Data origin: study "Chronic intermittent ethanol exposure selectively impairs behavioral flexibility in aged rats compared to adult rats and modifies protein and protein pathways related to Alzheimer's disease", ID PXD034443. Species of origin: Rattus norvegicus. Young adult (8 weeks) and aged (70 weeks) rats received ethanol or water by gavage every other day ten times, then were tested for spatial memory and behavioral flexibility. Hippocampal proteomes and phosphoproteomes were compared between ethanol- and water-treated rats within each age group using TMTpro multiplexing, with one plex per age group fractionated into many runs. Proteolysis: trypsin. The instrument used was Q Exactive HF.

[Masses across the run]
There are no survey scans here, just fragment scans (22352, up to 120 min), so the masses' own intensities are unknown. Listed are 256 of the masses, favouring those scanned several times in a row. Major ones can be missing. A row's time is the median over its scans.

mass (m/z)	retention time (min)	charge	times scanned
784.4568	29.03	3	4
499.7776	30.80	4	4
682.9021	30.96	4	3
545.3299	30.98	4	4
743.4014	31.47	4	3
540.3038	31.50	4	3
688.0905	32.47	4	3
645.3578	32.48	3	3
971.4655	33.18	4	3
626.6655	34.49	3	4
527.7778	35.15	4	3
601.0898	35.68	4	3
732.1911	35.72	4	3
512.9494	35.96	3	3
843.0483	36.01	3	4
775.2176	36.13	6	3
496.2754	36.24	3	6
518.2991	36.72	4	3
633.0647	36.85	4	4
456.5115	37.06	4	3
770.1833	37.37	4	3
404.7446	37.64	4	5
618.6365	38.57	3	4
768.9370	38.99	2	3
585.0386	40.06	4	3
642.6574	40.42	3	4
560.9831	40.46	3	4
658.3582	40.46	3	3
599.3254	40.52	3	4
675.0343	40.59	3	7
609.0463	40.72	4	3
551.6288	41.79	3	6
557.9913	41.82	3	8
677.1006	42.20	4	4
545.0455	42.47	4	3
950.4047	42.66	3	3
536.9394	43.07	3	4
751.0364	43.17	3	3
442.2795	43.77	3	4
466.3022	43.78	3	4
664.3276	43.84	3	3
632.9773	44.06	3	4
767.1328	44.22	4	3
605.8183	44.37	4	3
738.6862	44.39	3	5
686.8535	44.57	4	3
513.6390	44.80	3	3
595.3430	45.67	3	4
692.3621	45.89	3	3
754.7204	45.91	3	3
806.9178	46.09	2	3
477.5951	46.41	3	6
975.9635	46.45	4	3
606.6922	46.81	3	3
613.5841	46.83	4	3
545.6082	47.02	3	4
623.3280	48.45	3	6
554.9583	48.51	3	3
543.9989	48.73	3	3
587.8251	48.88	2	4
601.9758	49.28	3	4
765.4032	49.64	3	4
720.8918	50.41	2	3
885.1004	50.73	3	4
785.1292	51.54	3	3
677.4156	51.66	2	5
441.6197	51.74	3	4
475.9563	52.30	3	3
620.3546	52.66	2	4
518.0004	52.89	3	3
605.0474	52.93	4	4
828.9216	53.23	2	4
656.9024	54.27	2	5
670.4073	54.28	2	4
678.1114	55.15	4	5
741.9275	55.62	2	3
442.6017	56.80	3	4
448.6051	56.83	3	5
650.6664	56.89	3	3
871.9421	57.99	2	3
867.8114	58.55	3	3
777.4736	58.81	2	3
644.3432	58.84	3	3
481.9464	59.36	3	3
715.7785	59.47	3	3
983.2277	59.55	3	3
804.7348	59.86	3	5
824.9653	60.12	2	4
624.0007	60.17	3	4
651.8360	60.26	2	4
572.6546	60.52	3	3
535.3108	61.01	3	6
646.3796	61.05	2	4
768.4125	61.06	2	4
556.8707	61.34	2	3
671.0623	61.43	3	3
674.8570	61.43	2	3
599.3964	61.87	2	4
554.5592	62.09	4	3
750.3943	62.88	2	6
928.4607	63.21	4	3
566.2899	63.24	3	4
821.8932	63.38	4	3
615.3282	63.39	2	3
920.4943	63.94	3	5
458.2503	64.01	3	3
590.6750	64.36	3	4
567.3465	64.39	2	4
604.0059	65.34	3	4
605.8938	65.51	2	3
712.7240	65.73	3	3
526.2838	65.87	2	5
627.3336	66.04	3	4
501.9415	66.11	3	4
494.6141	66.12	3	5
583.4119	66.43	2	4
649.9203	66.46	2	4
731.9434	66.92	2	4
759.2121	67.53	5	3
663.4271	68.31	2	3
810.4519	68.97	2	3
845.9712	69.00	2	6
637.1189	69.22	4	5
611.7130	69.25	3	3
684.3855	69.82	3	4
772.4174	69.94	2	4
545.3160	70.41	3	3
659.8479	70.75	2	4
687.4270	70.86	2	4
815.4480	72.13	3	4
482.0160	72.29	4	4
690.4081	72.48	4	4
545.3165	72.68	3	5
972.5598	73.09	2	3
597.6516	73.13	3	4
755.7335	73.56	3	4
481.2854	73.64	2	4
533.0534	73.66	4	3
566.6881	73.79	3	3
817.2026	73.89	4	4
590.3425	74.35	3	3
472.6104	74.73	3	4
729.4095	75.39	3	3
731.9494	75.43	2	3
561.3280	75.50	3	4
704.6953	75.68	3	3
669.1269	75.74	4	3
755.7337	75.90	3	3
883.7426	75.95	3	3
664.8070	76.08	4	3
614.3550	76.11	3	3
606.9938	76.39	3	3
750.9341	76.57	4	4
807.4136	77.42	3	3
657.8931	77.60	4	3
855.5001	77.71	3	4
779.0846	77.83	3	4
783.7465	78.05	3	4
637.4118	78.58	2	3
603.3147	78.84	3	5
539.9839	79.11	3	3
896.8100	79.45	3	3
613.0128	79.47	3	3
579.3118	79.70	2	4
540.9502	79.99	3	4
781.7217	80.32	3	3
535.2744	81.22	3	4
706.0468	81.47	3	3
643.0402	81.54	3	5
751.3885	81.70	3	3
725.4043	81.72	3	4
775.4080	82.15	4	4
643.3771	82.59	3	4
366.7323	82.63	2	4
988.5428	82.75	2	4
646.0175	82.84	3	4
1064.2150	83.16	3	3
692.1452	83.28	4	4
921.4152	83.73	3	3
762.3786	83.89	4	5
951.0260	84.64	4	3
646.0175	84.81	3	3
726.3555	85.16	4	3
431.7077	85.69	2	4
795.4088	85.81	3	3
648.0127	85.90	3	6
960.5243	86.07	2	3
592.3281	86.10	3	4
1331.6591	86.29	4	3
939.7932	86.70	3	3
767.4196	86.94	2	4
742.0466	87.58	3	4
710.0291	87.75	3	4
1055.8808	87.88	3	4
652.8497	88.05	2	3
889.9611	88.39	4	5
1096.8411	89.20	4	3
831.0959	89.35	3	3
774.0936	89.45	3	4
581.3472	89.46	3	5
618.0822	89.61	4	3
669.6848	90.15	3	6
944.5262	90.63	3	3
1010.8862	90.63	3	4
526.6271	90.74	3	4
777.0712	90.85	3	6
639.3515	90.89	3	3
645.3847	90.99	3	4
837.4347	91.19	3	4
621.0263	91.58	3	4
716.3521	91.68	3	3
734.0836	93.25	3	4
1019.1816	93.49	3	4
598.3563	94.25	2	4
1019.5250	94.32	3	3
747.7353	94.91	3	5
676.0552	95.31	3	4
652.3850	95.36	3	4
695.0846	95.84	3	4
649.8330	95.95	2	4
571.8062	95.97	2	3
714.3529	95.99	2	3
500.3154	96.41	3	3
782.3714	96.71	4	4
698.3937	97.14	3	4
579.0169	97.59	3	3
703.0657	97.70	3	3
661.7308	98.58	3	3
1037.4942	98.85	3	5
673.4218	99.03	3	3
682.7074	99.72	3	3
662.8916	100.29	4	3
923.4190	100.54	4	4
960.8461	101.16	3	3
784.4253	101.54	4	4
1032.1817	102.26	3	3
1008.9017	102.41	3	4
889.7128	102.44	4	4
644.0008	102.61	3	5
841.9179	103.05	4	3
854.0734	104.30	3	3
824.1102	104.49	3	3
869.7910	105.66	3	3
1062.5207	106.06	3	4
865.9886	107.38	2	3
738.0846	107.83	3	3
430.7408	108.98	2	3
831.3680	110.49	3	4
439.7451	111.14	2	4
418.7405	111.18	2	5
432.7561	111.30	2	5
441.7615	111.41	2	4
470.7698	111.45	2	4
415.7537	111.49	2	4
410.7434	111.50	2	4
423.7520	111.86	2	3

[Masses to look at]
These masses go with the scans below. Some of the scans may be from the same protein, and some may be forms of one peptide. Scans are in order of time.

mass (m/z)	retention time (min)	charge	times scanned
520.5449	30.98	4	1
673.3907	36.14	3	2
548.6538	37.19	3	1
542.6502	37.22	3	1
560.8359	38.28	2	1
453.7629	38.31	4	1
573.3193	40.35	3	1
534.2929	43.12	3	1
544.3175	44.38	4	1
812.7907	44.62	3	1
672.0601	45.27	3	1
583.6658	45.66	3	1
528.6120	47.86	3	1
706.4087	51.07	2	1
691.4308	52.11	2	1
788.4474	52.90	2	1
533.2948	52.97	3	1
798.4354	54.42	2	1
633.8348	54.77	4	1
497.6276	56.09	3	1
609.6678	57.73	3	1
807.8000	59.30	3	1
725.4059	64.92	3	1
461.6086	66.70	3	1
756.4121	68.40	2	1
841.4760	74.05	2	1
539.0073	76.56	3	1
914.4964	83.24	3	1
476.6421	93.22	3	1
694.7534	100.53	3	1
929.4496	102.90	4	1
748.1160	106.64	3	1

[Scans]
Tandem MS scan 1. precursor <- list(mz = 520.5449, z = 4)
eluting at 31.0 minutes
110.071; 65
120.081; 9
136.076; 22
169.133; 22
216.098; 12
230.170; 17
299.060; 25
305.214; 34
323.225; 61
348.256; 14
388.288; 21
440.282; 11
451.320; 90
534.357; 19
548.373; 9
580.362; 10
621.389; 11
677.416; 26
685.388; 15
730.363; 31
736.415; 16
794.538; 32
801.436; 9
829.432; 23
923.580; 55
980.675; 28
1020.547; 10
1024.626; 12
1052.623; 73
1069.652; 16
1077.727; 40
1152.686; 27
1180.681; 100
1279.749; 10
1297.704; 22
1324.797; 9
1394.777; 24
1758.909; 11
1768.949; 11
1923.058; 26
What each peak is: 451.32: y(1), 685.39: y(3), 794.54: b(2), 923.58: b(3), 1052.62: b(4), 1180.68: b(5), 1279.75: b(6), 1394.78: b(7), 534.36: y(2)-CH4SO, 621.39: y(3)-CH4SO, 736.42: y(4)-CH4SO, 1024.63: a(4), 1152.69: a(5), 305.21: whole tag
Proposed peptide: (tmtpro)-GK(tmtpro)EEQVDSM(ox)K(tmtpro) [99%]
From: Kinectin 1 (Ktn1, A0A8I6A4W2)

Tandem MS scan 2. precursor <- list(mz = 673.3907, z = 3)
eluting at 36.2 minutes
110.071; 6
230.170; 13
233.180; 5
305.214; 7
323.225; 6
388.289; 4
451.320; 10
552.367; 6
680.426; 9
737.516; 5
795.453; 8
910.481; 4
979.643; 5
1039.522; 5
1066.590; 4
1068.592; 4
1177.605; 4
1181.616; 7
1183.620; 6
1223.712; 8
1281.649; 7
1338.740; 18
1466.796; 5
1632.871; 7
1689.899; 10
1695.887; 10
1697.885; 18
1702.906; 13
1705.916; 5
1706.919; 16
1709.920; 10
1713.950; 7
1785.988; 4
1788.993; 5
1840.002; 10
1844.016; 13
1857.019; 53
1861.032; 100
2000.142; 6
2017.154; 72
What each peak is: 451.32: y(1), 552.37: y(2), 680.43: y(3), 795.45: y(4), 910.48: y(5), 1039.52: y(6), 1281.65: y(8), 737.52: b(1), 979.64: b(3), 1223.71: b(5), 1338.74: b(6), 1466.80: b(7), 305.21: whole tag
Proposed peptide: (tmtpro)-K(tmtpro)LEEDDQTK(tmtpro) [99%]
From: YEATS domain-containing protein 4 (Yeats4, A6IGR9)

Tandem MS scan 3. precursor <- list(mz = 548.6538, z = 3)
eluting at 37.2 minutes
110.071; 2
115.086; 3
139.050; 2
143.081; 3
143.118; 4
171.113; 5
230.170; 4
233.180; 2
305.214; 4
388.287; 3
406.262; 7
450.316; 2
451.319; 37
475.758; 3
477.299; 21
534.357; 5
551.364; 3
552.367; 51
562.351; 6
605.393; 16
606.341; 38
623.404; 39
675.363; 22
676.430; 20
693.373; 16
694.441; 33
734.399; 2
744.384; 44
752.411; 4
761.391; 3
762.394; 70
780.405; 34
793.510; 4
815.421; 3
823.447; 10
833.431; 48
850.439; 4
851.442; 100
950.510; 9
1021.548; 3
What each peak is: 451.32: y(1), 552.37: y(2), 623.40: y(3), 694.44: y(4), 793.51: y(5), 406.26: b(1), 477.30: b(2), 606.34: b(3), 693.37: b(4), 780.41: b(5), 851.44: b(6), 950.51: b(7), 1021.55: b(8), 534.36: y(2)-H2O, 605.39: y(3)-H2O, 676.43: y(4)-H2O, 675.36: b(4)-H2O, 762.39: b(5)-H2O, 833.43: b(6)-H2O, 752.41: a(5), 823.45: a(6), 115.09: internal-AA-CO, 143.08: internal-AA, 143.12: internal-AV-CO, 171.11: internal-AV, 305.21: whole tag
Proposed peptide: (tmtpro)-TAESSAVAATK(tmtpro) [99%]
From: NADH dehydrogenase [ubiquinone] 1 alpha subcomplex subunit 7 (Ndufa7, F7FE81)

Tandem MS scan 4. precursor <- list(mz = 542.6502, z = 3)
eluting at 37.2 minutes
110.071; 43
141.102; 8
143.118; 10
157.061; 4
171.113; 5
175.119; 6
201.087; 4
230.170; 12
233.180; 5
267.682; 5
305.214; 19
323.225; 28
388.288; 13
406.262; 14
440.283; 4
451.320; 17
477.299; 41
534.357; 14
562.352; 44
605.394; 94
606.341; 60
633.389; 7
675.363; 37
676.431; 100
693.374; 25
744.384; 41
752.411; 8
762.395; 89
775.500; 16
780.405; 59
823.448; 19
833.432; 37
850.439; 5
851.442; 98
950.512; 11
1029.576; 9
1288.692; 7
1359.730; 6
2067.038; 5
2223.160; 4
Compared with scan 3, the neutral mass is about 18.01 Da lighter. Recurring here: scan 3's b(1), b(2), b(3), b(4), b(5), b(6), b(7) and y(1). Moved by the same mass: that scan's y(2) to 534.36, y(3) to 605.39, y(4) to 676.43, y(5) to 775.50.
What each peak is: 451.32: y(1), 534.36: y(2), 267.68: y(2) 2+, 605.39: y(3), 676.43: y(4), 775.50: y(5), 406.26: b(1), 477.30: b(2), 606.34: b(3), 693.37: b(4), 780.41: b(5), 851.44: b(6), 950.51: b(7), 675.36: b(4)-H2O, 762.40: b(5)-H2O, 833.43: b(6)-H2O, 752.41: a(5), 823.45: a(6), 143.12: internal-AV-CO, 171.11: internal-AV, 201.09: internal-AE, 305.21: whole tag
Proposed peptide: (tmtpro)-TAESSAVAAT(-h2o)K(tmtpro) [90%]
From: NADH dehydrogenase [ubiquinone] 1 alpha subcomplex subunit 7 (Ndufa7, F7FE81)

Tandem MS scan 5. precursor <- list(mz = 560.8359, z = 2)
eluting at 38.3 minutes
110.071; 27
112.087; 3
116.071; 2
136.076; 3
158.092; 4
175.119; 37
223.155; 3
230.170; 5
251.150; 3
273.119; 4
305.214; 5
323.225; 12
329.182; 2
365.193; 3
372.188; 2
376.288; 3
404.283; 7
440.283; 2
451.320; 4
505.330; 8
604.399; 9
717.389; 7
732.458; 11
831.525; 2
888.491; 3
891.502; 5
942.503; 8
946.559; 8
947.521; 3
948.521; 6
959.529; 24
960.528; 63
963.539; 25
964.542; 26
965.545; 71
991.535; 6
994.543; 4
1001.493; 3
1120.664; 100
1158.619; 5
What each peak is: 175.12: y(1), 717.39: y(6), 404.28: b(1), 505.33: b(2), 604.40: b(3), 732.46: b(4), 831.53: b(5), 946.56: b(6), 158.09: y(1)-NH3, 273.12: y(2)-NH3, 372.19: y(3)-NH3, 376.29: a(1), 1120.66: precursor, 112.09: imm R-NH3, 305.21: whole tag
Proposed peptide: (tmtpro)-VTVQVDR [99%]
From: Plexin-A4 (Plxna4, D3ZES7)

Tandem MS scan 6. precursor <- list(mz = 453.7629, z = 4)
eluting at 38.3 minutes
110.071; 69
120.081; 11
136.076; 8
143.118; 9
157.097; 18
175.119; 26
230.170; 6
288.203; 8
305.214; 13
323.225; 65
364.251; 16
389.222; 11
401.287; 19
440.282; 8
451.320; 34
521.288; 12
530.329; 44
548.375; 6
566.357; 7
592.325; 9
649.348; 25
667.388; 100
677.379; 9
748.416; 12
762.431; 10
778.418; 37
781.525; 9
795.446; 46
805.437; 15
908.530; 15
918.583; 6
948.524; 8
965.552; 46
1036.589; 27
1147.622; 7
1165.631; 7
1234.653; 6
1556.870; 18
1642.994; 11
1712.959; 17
What each peak is: 175.12: y(1), 288.20: y(2), 401.29: y(3), 530.33: y(4), 667.39: y(5), 795.45: y(6), 908.53: y(7), 965.55: y(8), 1036.59: y(9), 1165.63: y(10), 778.42: y(6)-NH3, 948.52: y(8)-NH3, 1147.62: y(10)-H2O, 1234.65: y(11)-H2O, 157.10: internal-GV, 110.07: imm H, 305.21: whole tag
Proposed peptide: (tmtpro)-VGVSEAGLQHEILR [99%]
From: E3 ubiquitin-protein ligase LRSAM1 (Lrsam1, A0A8I6AEY5)

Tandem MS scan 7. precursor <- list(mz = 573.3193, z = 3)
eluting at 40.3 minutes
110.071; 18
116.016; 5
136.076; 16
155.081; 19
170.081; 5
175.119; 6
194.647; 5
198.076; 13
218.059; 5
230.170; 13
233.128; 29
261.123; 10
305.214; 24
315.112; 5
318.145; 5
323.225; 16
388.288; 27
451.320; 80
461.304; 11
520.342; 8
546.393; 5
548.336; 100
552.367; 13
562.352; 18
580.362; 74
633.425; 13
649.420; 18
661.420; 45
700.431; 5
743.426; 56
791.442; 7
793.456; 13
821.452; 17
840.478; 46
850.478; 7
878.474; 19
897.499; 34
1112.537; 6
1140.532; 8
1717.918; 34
What each peak is: 451.32: y(1), 580.36: y(2), 743.43: y(3), 840.48: y(4), 897.50: y(5), 548.34: b(2), 661.42: b(3), 821.45: b(4), 878.47: b(5), 562.35: y(2)-H2O, 793.46: y(8)-NH3 2+, 520.34: a(2), 633.43: a(3), 850.48: a(5), 155.08: internal-GP, 218.06: internal-C(cam)G, 233.13: internal-PY-CO, 261.12: internal-PY, 315.11: internal-C(cam)GP, 318.15: internal-GPY, 546.39: internal-K(tmtpro)L, 136.08: imm Y, 305.21: whole tag
Proposed peptide: DK(tmtpro)LC(cam)GPYEK(tmtpro) [99%]
From: Heat shock protein 105 kDa (Hsph1, Q66HA8)

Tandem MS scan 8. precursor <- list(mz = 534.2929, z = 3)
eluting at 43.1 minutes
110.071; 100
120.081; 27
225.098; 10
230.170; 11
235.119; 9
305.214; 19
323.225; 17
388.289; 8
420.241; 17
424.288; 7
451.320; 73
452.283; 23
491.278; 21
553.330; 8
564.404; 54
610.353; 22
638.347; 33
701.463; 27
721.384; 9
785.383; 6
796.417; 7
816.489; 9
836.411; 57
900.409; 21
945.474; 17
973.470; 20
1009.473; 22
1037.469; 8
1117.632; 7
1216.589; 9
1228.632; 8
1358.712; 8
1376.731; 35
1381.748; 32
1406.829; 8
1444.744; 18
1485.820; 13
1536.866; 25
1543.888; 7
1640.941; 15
What each peak is: 451.32: y(1), 564.40: y(2), 701.46: y(3), 816.49: y(4), 420.24: b(1), 491.28: b(2), 638.35: b(3), 785.38: b(4), 900.41: b(5), 1037.47: b(6), 1117.63: y(7)-CH4SO, 721.38: b(4)-CH4SO, 836.41: b(5)-CH4SO, 973.47: b(6)-CH4SO, 610.35: a(3), 1009.47: a(6), 110.07: imm H, 120.08: imm F, 305.21: whole tag
Proposed peptide: (tmtpro)-DAFM(ox)DHLK(tmtpro) [99%]
From: SRC kinase signaling inhibitor 1 (Srcin1, Q9QXY2)

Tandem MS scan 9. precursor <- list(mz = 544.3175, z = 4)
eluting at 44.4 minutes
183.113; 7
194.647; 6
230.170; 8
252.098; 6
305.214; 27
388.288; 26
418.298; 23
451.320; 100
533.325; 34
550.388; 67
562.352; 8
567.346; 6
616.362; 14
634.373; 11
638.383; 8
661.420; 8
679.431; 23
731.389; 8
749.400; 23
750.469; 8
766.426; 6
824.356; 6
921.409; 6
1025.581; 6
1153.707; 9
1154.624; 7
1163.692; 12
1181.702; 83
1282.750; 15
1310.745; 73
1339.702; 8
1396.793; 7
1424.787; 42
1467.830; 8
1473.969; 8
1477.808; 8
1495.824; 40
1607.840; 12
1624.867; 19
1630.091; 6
What each peak is: 451.32: y(1), 550.39: y(2), 679.43: y(3), 750.47: y(4), 418.30: b(1), 533.33: b(2), 634.37: b(3), 749.40: b(4), 1181.70: b(5), 1310.75: b(6), 1424.79: b(7), 1495.82: b(8), 1624.87: b(9), 661.42: y(3)-H2O, 616.36: b(3)-H2O, 731.39: b(4)-H2O, 1163.69: b(5)-H2O, 1477.81: b(8)-H2O, 1607.84: b(9)-NH3, 1153.71: a(5), 1282.75: a(6), 1396.79: a(7), 1467.83: a(8), 562.35: internal-K(tmtpro)E, 305.21: whole tag
Proposed peptide: (tmtpro)-IDTDK(tmtpro)ENAEVK(tmtpro) [99%]
From: Kinectin 1 (Ktn1, A0A8I6A4W2)

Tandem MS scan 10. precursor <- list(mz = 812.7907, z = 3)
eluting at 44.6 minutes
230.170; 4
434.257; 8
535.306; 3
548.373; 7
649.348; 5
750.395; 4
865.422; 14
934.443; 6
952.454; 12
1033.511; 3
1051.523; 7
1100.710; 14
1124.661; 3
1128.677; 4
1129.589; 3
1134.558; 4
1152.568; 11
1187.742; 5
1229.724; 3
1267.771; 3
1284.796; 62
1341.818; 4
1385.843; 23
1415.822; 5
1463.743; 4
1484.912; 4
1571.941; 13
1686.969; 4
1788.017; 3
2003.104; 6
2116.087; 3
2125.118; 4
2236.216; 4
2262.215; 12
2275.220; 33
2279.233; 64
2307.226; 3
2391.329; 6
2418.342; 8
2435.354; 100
What each peak is: 548.37: y(2), 1100.71: y(7), 1187.74: y(8), 1284.80: y(9), 1385.84: y(10), 1484.91: y(11), 1571.94: y(12), 1686.97: y(13), 1788.02: y(14), 2003.10: y(16), 434.26: b(1), 535.31: b(2), 649.35: b(3), 750.40: b(4), 865.42: b(5), 952.45: b(6), 1051.52: b(7), 1152.57: b(8), 1267.77: y(9)-NH3, 934.44: b(6)-H2O, 1033.51: b(7)-H2O, 1134.56: b(8)-H2O
Proposed peptide: (tmtpro)-ETNTDSVTPSPTVVRPK(tmtpro) [99%]
From: WW and C2 domain containing 1 (Wwc1, A0ABK0L144)

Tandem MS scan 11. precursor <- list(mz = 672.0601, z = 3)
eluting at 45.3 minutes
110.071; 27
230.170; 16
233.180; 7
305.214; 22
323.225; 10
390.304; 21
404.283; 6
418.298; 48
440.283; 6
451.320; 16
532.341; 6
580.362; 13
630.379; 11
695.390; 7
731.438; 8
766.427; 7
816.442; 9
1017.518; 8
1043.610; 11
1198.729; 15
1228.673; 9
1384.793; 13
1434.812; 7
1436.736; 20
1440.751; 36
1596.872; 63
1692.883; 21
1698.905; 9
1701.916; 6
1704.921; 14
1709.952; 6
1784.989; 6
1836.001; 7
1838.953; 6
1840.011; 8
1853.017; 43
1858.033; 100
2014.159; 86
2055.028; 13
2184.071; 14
What each peak is: 451.32: y(1), 580.36: y(2), 695.39: y(3), 766.43: y(4), 1198.73: y(5), 1384.79: y(7), 1596.87: y(9), 418.30: b(1), 630.38: b(3), 816.44: b(5), 1434.81: b(8), 390.30: a(1), 2014.16: precursor, 305.21: whole tag
Proposed peptide: (tmtpro)-IPDADK(tmtpro)AN(deam)EK(tmtpro) [99%]
From: Heat shock protein 105 kDa (Hsph1, Q66HA8)

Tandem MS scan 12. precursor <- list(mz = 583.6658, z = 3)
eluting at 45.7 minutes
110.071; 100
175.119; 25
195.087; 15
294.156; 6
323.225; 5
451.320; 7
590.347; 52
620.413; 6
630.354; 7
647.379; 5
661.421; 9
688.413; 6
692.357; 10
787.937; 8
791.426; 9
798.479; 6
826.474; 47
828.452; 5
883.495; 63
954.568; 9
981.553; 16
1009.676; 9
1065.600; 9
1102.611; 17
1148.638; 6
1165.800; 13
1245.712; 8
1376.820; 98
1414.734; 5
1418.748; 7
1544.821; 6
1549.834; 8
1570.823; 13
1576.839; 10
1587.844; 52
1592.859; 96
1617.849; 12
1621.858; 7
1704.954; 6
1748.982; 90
What each peak is: 175.12: y(1), 692.36: y(6), 791.43: y(7), 1102.61: y(10), 647.38: b(3), 1245.71: b(9), 787.94: b(12) 2+, 630.35: b(3)-NH3, 828.45: b(5)-NH3, 1748.98: precursor
Proposed peptide: (tmtpro)-GERPTLVSTLTDR [90%]
From: F-actin monooxygenase (Mical3, A0A8I6A4K7)

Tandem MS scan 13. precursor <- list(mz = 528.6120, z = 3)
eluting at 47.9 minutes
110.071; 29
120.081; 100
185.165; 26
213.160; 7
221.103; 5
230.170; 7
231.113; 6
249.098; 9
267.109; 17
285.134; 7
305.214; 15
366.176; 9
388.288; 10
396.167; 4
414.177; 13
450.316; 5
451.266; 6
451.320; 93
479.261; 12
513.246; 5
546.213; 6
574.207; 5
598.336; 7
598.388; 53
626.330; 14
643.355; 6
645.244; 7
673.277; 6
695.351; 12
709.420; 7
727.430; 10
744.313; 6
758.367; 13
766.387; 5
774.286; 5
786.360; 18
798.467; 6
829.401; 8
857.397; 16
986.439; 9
What each peak is: 451.32: y(1), 598.39: y(2), 727.43: y(3), 798.47: y(4), 213.16: b(2), 479.26: b(4), 626.33: b(5), 786.36: b(6), 857.40: b(7), 986.44: b(8), 709.42: y(3)-H2O, 185.17: a(2), 451.27: a(4), 598.34: a(5), 758.37: a(6), 829.40: a(7), 249.10: internal-EH-H2O, 267.11: internal-EH, 285.13: internal-HF, 366.18: internal-VEH, 396.17: internal-EHF-H2O, 414.18: internal-EHF, 513.25: internal-VEHF, 574.21: internal-EHFC(cam), 110.07: imm H, 120.08: imm F, 305.21: whole tag
Proposed peptide: LVEHFC(cam)AEFK(tmtpro) [99%]
From: Heat shock protein 105 kDa (Hsph1, Q66HA8)

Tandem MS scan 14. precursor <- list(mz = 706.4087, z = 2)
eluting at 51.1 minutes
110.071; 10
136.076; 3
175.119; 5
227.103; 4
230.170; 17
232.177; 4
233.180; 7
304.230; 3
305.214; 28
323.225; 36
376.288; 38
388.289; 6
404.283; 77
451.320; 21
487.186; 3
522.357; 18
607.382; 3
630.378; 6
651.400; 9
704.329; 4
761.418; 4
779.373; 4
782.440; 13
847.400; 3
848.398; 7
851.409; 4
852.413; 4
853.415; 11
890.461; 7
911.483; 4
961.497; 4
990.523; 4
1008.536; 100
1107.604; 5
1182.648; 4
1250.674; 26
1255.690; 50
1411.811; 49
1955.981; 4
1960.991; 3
What each peak is: 451.32: y(1), 522.36: y(2), 651.40: y(3), 782.44: y(4), 911.48: y(5), 1008.54: y(6), 404.28: b(1), 630.38: b(3), 761.42: b(4), 890.46: b(5), 961.50: b(6), 990.52: y(6)-H2O, 376.29: a(1), 1411.81: precursor, 227.10: internal-PE, 487.19: internal-PEME, 305.21: whole tag
Proposed peptide: (tmtpro)-VPEMEAK(tmtpro) [99%]
From: Testis expressed 2 (Tex2, G3V9L1)

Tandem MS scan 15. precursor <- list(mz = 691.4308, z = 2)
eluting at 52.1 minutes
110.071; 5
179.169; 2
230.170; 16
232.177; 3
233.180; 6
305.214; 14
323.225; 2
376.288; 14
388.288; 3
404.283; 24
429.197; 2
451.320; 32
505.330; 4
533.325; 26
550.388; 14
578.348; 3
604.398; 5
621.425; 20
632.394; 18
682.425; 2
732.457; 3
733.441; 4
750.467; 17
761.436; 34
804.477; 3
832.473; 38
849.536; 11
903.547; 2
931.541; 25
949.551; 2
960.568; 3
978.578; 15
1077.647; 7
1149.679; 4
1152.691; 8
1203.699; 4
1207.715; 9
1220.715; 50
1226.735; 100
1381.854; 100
What each peak is: 451.32: y(1), 550.39: y(2), 621.43: y(3), 750.47: y(4), 849.54: y(5), 978.58: y(6), 404.28: b(1), 533.33: b(2), 632.39: b(3), 761.44: b(4), 832.47: b(5), 931.54: b(6), 732.46: y(4)-H2O, 733.44: y(4)-NH3, 960.57: y(6)-H2O, 376.29: a(1), 505.33: a(2), 604.40: a(3), 804.48: a(5), 903.55: a(6), 682.43: precursor-H2O 2+, 1381.85: precursor, 429.20: internal-EVEA, 305.21: whole tag
Proposed peptide: (tmtpro)-VEVEAVK(tmtpro) [99%]
From: SRC kinase signaling inhibitor 1 (Srcin1, Q9QXY2)

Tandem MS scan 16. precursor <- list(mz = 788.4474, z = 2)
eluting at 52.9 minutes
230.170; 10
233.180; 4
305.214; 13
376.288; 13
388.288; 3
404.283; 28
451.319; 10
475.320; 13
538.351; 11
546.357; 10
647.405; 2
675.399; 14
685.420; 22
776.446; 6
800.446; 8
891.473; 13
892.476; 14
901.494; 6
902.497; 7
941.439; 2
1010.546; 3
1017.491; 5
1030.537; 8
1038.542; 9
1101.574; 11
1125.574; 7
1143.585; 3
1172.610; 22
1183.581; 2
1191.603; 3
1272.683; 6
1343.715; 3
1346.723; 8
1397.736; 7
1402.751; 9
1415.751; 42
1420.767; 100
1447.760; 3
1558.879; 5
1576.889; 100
What each peak is: 451.32: y(1), 538.35: y(2), 685.42: y(3), 800.45: y(4), 901.49: y(5), 1030.54: y(6), 1101.57: y(7), 1172.61: y(8), 404.28: b(1), 475.32: b(2), 546.36: b(3), 675.40: b(4), 776.45: b(5), 891.47: b(6), 1038.54: b(7), 1125.57: b(8), 376.29: a(1), 647.41: a(4), 1010.55: a(7), 305.21: whole tag, 892.48: b(6) isotope, 902.50: y(5) isotope
Proposed peptide: (tmtpro)-VAAETDFSK(tmtpro) [99%]
From: SRC kinase signaling inhibitor 1 (Srcin1, Q9QXY2)

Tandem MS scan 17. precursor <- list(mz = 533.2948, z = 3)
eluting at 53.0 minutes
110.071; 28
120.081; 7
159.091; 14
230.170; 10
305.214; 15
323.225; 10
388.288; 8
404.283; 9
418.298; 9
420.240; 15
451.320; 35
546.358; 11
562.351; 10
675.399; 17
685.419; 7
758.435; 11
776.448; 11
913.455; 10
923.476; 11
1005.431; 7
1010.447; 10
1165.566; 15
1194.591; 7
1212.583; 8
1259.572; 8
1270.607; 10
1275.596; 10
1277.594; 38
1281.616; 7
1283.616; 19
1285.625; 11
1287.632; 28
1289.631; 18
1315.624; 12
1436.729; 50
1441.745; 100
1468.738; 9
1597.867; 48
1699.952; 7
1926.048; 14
Relative to scan 16, the neutral mass is about 21.98 Da heavier. Shared peaks include that scan's b(1), b(3), b(4), b(5), y(1) and y(3). Shifted by that mass: that scan's b(6) to 913.46, y(5) to 923.48, y(8) to 1194.59.
What each peak is: 451.32: y(1), 685.42: y(3), 923.48: y(5), 1194.59: y(8), 404.28: b(1), 546.36: b(3), 675.40: b(4), 776.45: b(5), 913.46: b(6), 758.44: b(5)-H2O, 1597.87: precursor, 120.08: imm F, 305.21: whole tag
Proposed peptide: (tmtpro)-VAAETDFSK(tmtpro) and a sodium ion in place of a proton (+21.982 Da), position not fixed by the fragments [90%]
From: SRC kinase signaling inhibitor 1 (Srcin1, Q9QXY2)

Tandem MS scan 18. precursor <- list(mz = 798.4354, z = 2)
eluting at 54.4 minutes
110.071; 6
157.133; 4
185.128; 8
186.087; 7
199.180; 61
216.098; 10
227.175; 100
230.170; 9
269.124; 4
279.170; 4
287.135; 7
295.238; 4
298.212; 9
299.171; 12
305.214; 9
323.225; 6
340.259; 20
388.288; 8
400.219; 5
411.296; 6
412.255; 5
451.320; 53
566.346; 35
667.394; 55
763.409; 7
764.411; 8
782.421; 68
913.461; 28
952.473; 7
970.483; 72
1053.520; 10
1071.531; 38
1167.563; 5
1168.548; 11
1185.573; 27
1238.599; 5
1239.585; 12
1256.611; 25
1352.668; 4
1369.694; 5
What each peak is: 451.32: y(1), 566.35: y(2), 667.39: y(3), 782.42: y(4), 913.46: y(5), 970.48: y(6), 1071.53: y(7), 1185.57: y(8), 1256.61: y(9), 1369.69: y(10), 227.18: b(2), 340.26: b(3), 411.30: b(4), 764.41: y(4)-H2O, 952.47: y(6)-H2O, 1053.52: y(7)-H2O, 1167.56: y(8)-H2O, 1168.55: y(8)-NH3, 1238.60: y(9)-H2O, 1239.59: y(9)-NH3, 1352.67: y(10)-NH3, 199.18: a(2), 157.13: internal-IA-CO, 185.13: internal-IA, 186.09: internal-AN, 216.10: internal-NT, 269.12: internal-ANT-H2O, 287.14: internal-ANT, 298.21: internal-LIA, 299.17: internal-IAN, 400.22: internal-IANT, 412.26: internal-LIAN, 305.21: whole tag
Proposed peptide: ILIANTGMDTDK(tmtpro) [99%]
From: T-complex protein 1 subunit beta (Cct2, Q5XIM9)

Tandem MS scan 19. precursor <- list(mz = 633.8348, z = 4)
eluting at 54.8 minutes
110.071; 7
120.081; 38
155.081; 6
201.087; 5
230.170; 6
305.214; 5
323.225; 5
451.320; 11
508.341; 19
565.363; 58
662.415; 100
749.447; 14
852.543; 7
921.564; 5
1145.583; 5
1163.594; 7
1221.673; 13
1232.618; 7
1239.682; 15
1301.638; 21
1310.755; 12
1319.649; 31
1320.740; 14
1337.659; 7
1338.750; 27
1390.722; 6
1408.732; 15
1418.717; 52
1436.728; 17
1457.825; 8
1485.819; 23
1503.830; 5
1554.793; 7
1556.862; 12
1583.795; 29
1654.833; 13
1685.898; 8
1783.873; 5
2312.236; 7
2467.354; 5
What each peak is: 451.32: y(1), 508.34: y(2), 565.36: y(3), 662.42: y(4), 749.45: y(5), 852.54: b(2), 1163.59: b(5), 1337.66: b(7), 1436.73: b(8), 1583.80: b(9), 1654.83: b(10), 1783.87: b(11), 921.56: b(3)-H3PO4, 1145.58: b(5)-H2O, 1232.62: b(6)-H2O, 1239.68: b(7)-H3PO4, 1319.65: b(7)-H2O, 1338.75: b(8)-H3PO4, 1418.72: b(8)-H2O, 1485.82: b(9)-H3PO4, 1556.86: b(10)-H3PO4, 1685.90: b(11)-H3PO4, 1408.73: a(8), 155.08: internal-PG, 201.09: internal-AE, 120.08: imm F, 305.21: whole tag
Proposed peptide: (tmtpro)-K(tmtpro)DS(ph)GSSSVFAESPGGK(tmtpro) [90%]; or (tmtpro)-K(tmtpro)DSGS(ph)SSVFAESPGGK(tmtpro) [5%]
Localization is not certain.
From: SRC kinase signaling inhibitor 1 (Srcin1, Q9QXY2)

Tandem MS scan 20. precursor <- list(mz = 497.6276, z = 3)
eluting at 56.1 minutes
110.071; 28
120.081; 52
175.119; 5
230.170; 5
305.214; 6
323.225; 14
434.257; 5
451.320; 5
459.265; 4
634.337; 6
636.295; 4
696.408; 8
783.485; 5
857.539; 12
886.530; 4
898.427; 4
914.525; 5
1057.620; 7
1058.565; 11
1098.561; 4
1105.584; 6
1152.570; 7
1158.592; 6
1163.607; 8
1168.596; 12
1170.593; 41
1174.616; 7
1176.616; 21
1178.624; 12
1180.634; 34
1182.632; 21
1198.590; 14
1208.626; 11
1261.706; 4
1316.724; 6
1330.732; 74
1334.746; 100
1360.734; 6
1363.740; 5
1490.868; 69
What each peak is: none
Proposed peptide: unassigned

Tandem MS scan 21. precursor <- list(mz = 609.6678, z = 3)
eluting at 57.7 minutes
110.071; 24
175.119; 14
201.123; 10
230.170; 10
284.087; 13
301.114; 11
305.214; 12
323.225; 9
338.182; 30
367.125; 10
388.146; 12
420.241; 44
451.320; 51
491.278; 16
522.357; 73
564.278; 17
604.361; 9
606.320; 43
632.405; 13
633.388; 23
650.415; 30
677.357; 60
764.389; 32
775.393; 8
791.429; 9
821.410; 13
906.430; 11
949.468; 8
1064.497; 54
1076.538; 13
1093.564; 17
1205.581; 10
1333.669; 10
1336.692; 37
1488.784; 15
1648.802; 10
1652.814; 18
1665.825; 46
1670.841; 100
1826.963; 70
What each peak is: 451.32: y(1), 522.36: y(2), 650.42: y(3), 420.24: b(1), 606.32: b(2), 677.36: b(3), 764.39: b(4), 821.41: b(5), 949.47: b(6), 1064.50: b(7), 632.41: y(3)-H2O, 633.39: y(3)-NH3, 301.11: internal-GQD, 388.15: internal-SGQD, 305.21: whole tag
Proposed peptide: (tmtpro)-N(deam)WASGQDLQAK(tmtpro) [99%]
From: NADH dehydrogenase [ubiquinone] 1 alpha subcomplex subunit 7 (Ndufa7, F7FE81)

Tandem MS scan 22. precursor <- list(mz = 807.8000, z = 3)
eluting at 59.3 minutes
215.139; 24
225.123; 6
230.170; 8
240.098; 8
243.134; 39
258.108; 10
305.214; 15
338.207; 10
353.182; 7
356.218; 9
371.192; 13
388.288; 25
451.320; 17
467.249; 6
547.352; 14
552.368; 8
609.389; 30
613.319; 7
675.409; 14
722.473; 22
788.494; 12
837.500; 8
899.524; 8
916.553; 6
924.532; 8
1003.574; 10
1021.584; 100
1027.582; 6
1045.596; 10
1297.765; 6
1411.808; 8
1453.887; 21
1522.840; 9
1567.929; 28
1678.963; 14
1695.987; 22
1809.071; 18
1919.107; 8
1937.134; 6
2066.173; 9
What each peak is: 451.32: y(1), 552.37: y(2), 609.39: y(3), 722.47: y(4), 837.50: y(5), 924.53: y(6), 1021.58: y(7), 1453.89: y(8), 1567.93: y(9), 1695.99: y(10), 1809.07: y(11), 1937.13: y(12), 2066.17: y(13), 243.13: b(2), 356.22: b(3), 613.32: b(5), 1003.57: y(7)-H2O, 1678.96: y(10)-NH3, 1919.11: y(12)-H2O, 225.12: b(2)-H2O, 338.21: b(3)-H2O, 467.25: b(4)-H2O, 215.14: a(2), 240.10: internal-EQ-H2O, 258.11: internal-EQ, 353.18: internal-IEQ-H2O, 371.19: internal-IEQ, 547.35: internal-NK(tmtpro), 675.41: internal-QNK(tmtpro), 788.49: internal-LQNK(tmtpro), 305.21: whole tag
Proposed peptide: ELIEQLQNK(tmtpro)PSDLGTK(tmtpro) [99%]
From: Stress-induced-phosphoprotein 1 (Stip1, O35814)

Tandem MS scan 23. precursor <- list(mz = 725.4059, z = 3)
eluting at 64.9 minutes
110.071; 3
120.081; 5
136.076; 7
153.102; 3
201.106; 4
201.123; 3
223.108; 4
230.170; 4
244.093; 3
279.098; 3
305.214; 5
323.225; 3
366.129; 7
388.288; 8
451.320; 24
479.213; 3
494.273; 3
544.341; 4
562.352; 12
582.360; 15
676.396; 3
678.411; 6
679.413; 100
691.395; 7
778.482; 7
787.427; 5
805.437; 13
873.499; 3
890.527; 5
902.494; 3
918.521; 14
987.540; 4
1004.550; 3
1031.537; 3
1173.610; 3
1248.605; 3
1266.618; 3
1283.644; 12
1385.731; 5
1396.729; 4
What each peak is: 451.32: y(1), 582.36: y(2), 679.41: y(3), 778.48: y(4), 562.35: b(2), 691.40: b(3), 805.44: b(4), 918.52: b(5), 1283.64: b(8), 1396.73: b(9), 544.34: b(2)-H2O, 787.43: b(4)-H2O, 987.54: b(6)-H2O, 494.27: b(6)-H2O 2+, 1266.62: b(8)-NH3, 890.53: a(5), 201.12: internal-LS, 244.09: internal-EN, 279.10: internal-YD, 366.13: internal-SYD, 479.21: internal-LSYD, 676.40: internal-K(tmtpro)EN, 136.08: imm Y, 305.21: whole tag
Proposed peptide: EK(tmtpro)ENLSYDLVPMK(tmtpro) [99%]
From: Heat shock protein 105 kDa (Hsph1, Q66HA8)

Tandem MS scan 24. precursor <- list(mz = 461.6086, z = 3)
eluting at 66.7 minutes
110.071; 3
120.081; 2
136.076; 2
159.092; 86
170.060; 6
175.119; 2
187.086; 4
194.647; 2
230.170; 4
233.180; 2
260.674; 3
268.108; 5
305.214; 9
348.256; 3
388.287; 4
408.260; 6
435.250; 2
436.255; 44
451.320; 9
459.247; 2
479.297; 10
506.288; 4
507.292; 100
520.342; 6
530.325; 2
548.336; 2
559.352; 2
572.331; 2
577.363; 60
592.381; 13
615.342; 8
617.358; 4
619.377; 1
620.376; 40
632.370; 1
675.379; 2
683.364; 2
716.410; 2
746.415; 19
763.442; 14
What each peak is: 451.32: y(1), 520.34: y(2), 260.67: y(2) 2+, 577.36: y(3), 763.44: y(4), 436.26: b(1), 507.29: b(2), 620.38: b(3), 559.35: y(3)-H2O, 746.42: y(4)-NH3, 408.26: a(1), 479.30: a(2), 592.38: a(3), 159.09: imm W, 305.21: whole tag
Proposed peptide: (tmtpro)-MAIWGS(-h2o)K(tmtpro) [90%]
From: Glutathione S-transferase Mu 7 (Gstm7, P08009)

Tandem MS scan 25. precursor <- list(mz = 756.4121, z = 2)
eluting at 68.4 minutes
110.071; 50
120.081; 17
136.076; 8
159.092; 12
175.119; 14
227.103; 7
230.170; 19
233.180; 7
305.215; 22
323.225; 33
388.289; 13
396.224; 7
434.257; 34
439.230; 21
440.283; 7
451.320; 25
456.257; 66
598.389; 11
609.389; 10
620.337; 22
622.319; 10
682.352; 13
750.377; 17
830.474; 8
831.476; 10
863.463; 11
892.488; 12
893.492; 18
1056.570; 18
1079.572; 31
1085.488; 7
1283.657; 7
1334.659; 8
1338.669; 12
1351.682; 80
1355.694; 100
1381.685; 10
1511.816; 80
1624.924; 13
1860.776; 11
What each peak is: 175.12: y(1), 456.26: y(4), 682.35: y(6), 892.49: y(8), 434.26: b(1), 620.34: b(2), 830.47: b(4), 1056.57: b(6), 439.23: y(4)-NH3, 1511.82: precursor, 159.09: imm W, 305.22: whole tag
Proposed peptide: (tmtpro)-EWPLPEPPSR [99%]
From: Lipase maturation factor (rCG_34458, A6HD36)

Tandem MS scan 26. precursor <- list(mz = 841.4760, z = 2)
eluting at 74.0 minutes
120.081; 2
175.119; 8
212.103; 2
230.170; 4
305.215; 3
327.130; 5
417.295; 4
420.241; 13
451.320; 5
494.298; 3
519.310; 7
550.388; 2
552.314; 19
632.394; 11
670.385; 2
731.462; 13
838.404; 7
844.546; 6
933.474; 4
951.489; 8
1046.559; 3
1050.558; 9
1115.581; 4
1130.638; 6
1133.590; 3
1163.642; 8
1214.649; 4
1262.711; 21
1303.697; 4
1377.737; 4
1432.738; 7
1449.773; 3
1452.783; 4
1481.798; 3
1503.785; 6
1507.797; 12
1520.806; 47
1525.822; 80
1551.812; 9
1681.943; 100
What each peak is: 175.12: y(1), 552.31: y(4), 838.40: y(7), 951.49: y(8), 1050.56: y(9), 1163.64: y(10), 1262.71: y(11), 420.24: b(1), 519.31: b(2), 632.39: b(3), 731.46: b(4), 844.55: b(5), 1130.64: b(8), 933.47: y(8)-H2O, 1681.94: precursor, 305.22: whole tag
Proposed peptide: (tmtpro)-DVIVIGNDITYR [99%]
From: Acetyl-CoA carboxylase 1 (Acaca, P11497)
Likely interfering peptide: (tmtpro)-AYHEQLSVAEITSSC(cam)FEPNSQMVK(tmtpro), charge 4, m/z 841.68; its peaks: 451.32: y(1), 550.39: y(2), 1046.56: b(6), 1133.59: b(7), 1303.70: b(9), 1432.74: b(10)

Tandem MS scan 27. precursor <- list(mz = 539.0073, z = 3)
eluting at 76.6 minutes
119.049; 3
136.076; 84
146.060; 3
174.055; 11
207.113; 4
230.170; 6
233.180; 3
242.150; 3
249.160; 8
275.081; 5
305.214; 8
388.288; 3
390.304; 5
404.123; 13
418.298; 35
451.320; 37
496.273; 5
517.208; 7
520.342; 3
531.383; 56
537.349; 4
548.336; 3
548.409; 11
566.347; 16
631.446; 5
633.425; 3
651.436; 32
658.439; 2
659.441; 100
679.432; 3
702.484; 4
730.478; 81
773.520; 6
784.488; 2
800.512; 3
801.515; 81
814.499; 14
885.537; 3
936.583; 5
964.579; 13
What each peak is: 451.32: y(1), 651.44: y(3), 814.50: y(4), 885.54: y(5), 418.30: b(1), 531.38: b(2), 659.44: b(3), 730.48: b(4), 801.52: b(5), 964.58: b(6), 520.34: y(2)-H2O, 633.43: y(3)-H2O, 784.49: b(5)-NH3, 390.30: a(1), 631.45: a(3), 702.48: a(4), 773.52: a(5), 936.58: a(6), 242.15: internal-LQ, 136.08: imm Y, 305.21: whole tag
Proposed peptide: (tmtpro)-LLQAAYLSK(tmtpro) [99%]
From: Plexin-A4 (Plxna4, D3ZES7)

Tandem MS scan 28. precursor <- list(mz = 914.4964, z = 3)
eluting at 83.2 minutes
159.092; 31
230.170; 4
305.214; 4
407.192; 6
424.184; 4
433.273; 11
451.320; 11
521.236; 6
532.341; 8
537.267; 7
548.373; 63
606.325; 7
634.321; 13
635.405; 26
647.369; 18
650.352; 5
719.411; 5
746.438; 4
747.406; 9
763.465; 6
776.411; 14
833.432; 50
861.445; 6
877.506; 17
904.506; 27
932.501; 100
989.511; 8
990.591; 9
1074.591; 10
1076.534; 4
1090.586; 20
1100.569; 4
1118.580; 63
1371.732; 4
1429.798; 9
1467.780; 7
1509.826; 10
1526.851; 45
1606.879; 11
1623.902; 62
What each peak is: 451.32: y(1), 548.37: y(2), 635.41: y(3), 763.47: y(4), 877.51: y(5), 990.59: y(6), 1429.80: y(10), 1526.85: y(11), 1623.90: y(12), 433.27: b(1), 532.34: b(2), 647.37: b(3), 776.41: b(4), 833.43: b(5), 932.50: b(6), 1118.58: b(7), 746.44: y(4)-NH3, 1509.83: y(11)-NH3, 1606.88: y(12)-NH3, 1100.57: b(7)-H2O, 904.51: a(6), 1090.59: a(7), 407.19: internal-PPPN(deam), 424.18: internal-PPN(deam)N, 521.24: internal-PPPN(deam)N, 537.27: internal-PPN(deam)NL, 634.32: internal-PPPN(deam)NL, 650.35: internal-PPN(deam)NLL, 159.09: imm W, 305.21: whole tag
Proposed peptide: (tmtpro)-QVDEGVWPPPN(deam)NLLNQSPK(tmtpro) [55%]; or (tmtpro)-QVDEGVWPPPNN(deam)LLNQSPK(tmtpro) [40%]
Localization is not certain.
From: SRC kinase signaling inhibitor 1 (Srcin1, Q9QXY2)

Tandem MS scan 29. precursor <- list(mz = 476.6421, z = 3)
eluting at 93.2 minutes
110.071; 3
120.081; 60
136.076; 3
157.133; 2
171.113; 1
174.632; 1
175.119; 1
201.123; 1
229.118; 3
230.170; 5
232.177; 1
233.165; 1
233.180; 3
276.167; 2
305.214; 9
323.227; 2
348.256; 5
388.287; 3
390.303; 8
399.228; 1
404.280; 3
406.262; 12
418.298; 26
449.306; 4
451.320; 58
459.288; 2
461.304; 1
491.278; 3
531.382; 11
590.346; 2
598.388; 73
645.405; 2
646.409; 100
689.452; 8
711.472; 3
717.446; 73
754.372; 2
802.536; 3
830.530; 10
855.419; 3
What each peak is: 451.32: y(1), 598.39: y(2), 711.47: y(3), 418.30: b(1), 531.38: b(2), 646.41: b(3), 717.45: b(4), 830.53: b(5), 390.30: a(1), 689.45: a(4), 802.54: a(5), 201.12: internal-LD-CO, 229.12: internal-LD, 120.08: imm F, 305.21: whole tag
Proposed peptide: (tmtpro)-ILDAIFK(tmtpro) [99%]
From: Plexin-A4 (Plxna4, D3ZES7)

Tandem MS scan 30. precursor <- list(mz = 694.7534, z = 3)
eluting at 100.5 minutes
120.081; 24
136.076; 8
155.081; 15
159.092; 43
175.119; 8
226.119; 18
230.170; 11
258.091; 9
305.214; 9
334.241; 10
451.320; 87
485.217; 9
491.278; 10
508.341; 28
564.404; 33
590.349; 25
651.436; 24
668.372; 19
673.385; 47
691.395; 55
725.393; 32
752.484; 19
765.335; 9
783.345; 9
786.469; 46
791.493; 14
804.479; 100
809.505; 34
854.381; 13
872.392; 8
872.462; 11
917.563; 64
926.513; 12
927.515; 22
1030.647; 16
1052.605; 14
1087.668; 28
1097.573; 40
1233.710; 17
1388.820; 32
What each peak is: 451.32: y(1), 564.40: y(2), 651.44: y(3), 752.48: y(4), 809.51: y(5), 1052.61: y(7), 491.28: b(2), 590.35: b(3), 691.40: b(4), 804.48: b(5), 917.56: b(6), 1030.65: b(7), 1087.67: b(8), 791.49: y(5)-H2O, 673.39: b(4)-H2O, 786.47: b(5)-H2O, 159.09: imm W, 305.21: whole tag
Proposed peptide: (tmtpro)-DAVTLIIGWGTSIK(tmtpro) [99%]
From: Vacuolar protein sorting-associated protein 41 homolog (Vps41, A0A8I5ZWM9)

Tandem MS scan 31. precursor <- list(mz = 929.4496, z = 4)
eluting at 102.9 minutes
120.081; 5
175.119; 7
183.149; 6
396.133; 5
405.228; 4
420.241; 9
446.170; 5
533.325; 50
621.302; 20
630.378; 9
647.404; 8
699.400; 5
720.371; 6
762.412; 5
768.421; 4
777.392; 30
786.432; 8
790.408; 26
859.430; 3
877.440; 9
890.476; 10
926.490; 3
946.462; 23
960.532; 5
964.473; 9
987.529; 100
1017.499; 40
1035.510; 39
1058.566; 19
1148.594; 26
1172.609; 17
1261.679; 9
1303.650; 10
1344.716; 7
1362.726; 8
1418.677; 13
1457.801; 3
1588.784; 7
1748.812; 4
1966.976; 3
What each peak is: 175.12: y(1), 405.23: y(3), 621.30: y(5), 720.37: y(6), 777.39: y(7), 890.48: y(8), 987.53: y(9), 1058.57: y(10), 1172.61: y(11), 1303.65: y(12), 1418.68: y(13), 1588.78: y(15), 1748.81: y(16), 420.24: b(1), 533.33: b(2), 630.38: b(3), 790.41: b(4), 877.44: b(5), 964.47: b(6), 1035.51: b(7), 1148.59: b(8), 1261.68: b(9), 1362.73: b(10), 1966.98: b(15), 859.43: b(5)-H2O, 946.46: b(6)-H2O, 1017.50: b(7)-H2O, 1344.72: b(10)-H2O, 1457.80: b(11)-H2O, 762.41: a(4), 446.17: internal-C(cam)GLD, 120.08: imm F
Proposed peptide: (tmtpro)-DIPC(cam)SSALLTIDDNFC(cam)GLDMNAPLGVSEMVR [99%]
From: Plexin-A4 (Plxna4, D3ZES7)

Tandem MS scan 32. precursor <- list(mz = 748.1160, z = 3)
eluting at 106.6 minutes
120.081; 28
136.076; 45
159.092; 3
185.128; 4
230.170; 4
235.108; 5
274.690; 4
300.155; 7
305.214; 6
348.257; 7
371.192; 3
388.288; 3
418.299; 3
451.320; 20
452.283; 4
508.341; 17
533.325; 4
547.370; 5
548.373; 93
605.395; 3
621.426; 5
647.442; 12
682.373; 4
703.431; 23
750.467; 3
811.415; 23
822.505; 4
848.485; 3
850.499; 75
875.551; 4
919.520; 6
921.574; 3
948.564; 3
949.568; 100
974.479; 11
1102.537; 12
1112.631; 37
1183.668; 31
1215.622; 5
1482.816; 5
What each peak is: 451.32: y(1), 548.37: y(2), 274.69: y(2) 2+, 647.44: y(3), 875.55: y(5), 418.30: b(1), 533.33: b(2), 703.43: b(4), 850.50: b(5), 949.57: b(6), 1112.63: b(7), 1183.67: b(8), 1482.82: b(11), 822.51: a(5), 921.57: a(6), 185.13: internal-AL, 235.11: internal-YA, 300.16: internal-LAD, 371.19: internal-ALAD, 120.08: imm F, 136.08: imm Y, 305.21: whole tag
Proposed peptide: (tmtpro)-LDLGFVYALADLVPK(tmtpro) [99%]
From: Vacuolar protein sorting 13 homolog A (Vps13a, A0A8I6A4A2)

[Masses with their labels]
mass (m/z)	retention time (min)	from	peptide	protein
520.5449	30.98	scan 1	(tmtpro)-GK(tmtpro)EEQVDSM(ox)K(tmtpro)	Ktn1
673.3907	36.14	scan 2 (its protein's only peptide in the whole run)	(tmtpro)-K(tmtpro)LEEDDQTK(tmtpro)	Yeats4 (rests on one peptide)
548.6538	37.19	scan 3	(tmtpro)-TAESSAVAATK(tmtpro)	Ndufa7
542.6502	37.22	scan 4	(tmtpro)-TAESSAVAAT(-h2o)K(tmtpro)	Ndufa7
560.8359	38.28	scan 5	(tmtpro)-VTVQVDR	Plxna4
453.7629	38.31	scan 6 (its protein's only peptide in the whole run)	(tmtpro)-VGVSEAGLQHEILR	Lrsam1 (rests on one peptide)
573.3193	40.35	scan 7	DK(tmtpro)LC(cam)GPYEK(tmtpro)	Hsph1
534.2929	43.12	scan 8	(tmtpro)-DAFM(ox)DHLK(tmtpro)	Srcin1
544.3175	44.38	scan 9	(tmtpro)-IDTDK(tmtpro)ENAEVK(tmtpro)	Ktn1
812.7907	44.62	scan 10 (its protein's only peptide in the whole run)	(tmtpro)-ETNTDSVTPSPTVVRPK(tmtpro)	Wwc1 (rests on one peptide)
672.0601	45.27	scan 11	(tmtpro)-IPDADK(tmtpro)AN(deam)EK(tmtpro)	Hsph1
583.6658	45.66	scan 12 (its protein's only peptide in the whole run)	(tmtpro)-GERPTLVSTLTDR	Mical3 (rests on one peptide)
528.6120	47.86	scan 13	LVEHFC(cam)AEFK(tmtpro)	Hsph1
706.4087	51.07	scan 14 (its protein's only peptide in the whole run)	(tmtpro)-VPEMEAK(tmtpro)	Tex2 (rests on one peptide)
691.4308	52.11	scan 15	(tmtpro)-VEVEAVK(tmtpro)	Srcin1
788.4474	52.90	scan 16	(tmtpro)-VAAETDFSK(tmtpro)	Srcin1
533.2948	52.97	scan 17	(tmtpro)-VAAETDFSK(tmtpro) and a sodium ion in place of a proton (+21.982 Da), position not fixed by the fragments	Srcin1
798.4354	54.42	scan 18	ILIANTGMDTDK(tmtpro)	Cct2
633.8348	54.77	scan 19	(tmtpro)-K(tmtpro)DS(ph)GSSSVFAESPGGK(tmtpro) (site uncertain)	Srcin1
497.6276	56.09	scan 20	unassigned	-
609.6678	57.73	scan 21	(tmtpro)-N(deam)WASGQDLQAK(tmtpro)	Ndufa7
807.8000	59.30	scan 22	ELIEQLQNK(tmtpro)PSDLGTK(tmtpro)	Stip1
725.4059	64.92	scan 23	EK(tmtpro)ENLSYDLVPMK(tmtpro)	Hsph1
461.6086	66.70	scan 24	(tmtpro)-MAIWGS(-h2o)K(tmtpro)	Gstm7
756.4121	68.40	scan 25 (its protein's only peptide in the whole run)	(tmtpro)-EWPLPEPPSR	Lipase maturation factor (A6HD36) (rests on one peptide)
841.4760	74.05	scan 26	(tmtpro)-DVIVIGNDITYR	Acaca
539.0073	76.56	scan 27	(tmtpro)-LLQAAYLSK(tmtpro)	Plxna4
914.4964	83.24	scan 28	(tmtpro)-QVDEGVWPPPN(deam)NLLNQSPK(tmtpro) (site uncertain)	Srcin1
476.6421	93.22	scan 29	(tmtpro)-ILDAIFK(tmtpro)	Plxna4
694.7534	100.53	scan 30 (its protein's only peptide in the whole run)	(tmtpro)-DAVTLIIGWGTSIK(tmtpro)	Vps41 (rests on one peptide)
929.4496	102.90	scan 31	(tmtpro)-DIPC(cam)SSALLTIDDNFC(cam)GLDMNAPLGVSEMVR	Plxna4
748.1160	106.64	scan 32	(tmtpro)-LDLGFVYALADLVPK(tmtpro)	Vps13a

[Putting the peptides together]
- Scans 1 and 9: 2 peptides of Kinectin 1 (Ktn1, A0A8I6A4W2). These scans cover residues 275-285 and 873-882 of its 1325 residues.
- Scans 3, 4 and 21: 2 peptides of NADH dehydrogenase [ubiquinone] 1 alpha subcomplex subunit 7 (Ndufa7, F7FE81). These scans cover residues 13-23 and 81-91 of its 112 residues.
- Scans 5, 27, 29 and 31: 4 peptides of Plexin-A4 (Plxna4, D3ZES7). These scans cover residues 308-316, 389-419, 1018-1024 and 1531-1537 of its 1893 residues.
- Scans 7, 11, 13 and 23: 4 peptides of Heat shock protein 105 kDa (Hsph1, Q66HA8). These scans cover residues 83-95, 240-249, 568-577 and 648-656 of its 858 residues.
- Scans 8, 15, 16, 17, 19 and 28: 5 peptides of SRC kinase signaling inhibitor 1 (Srcin1, Q9QXY2). These scans cover residues 115-122, 545-560, 827-833, 862-880 and 882-890 of its 1197 residues.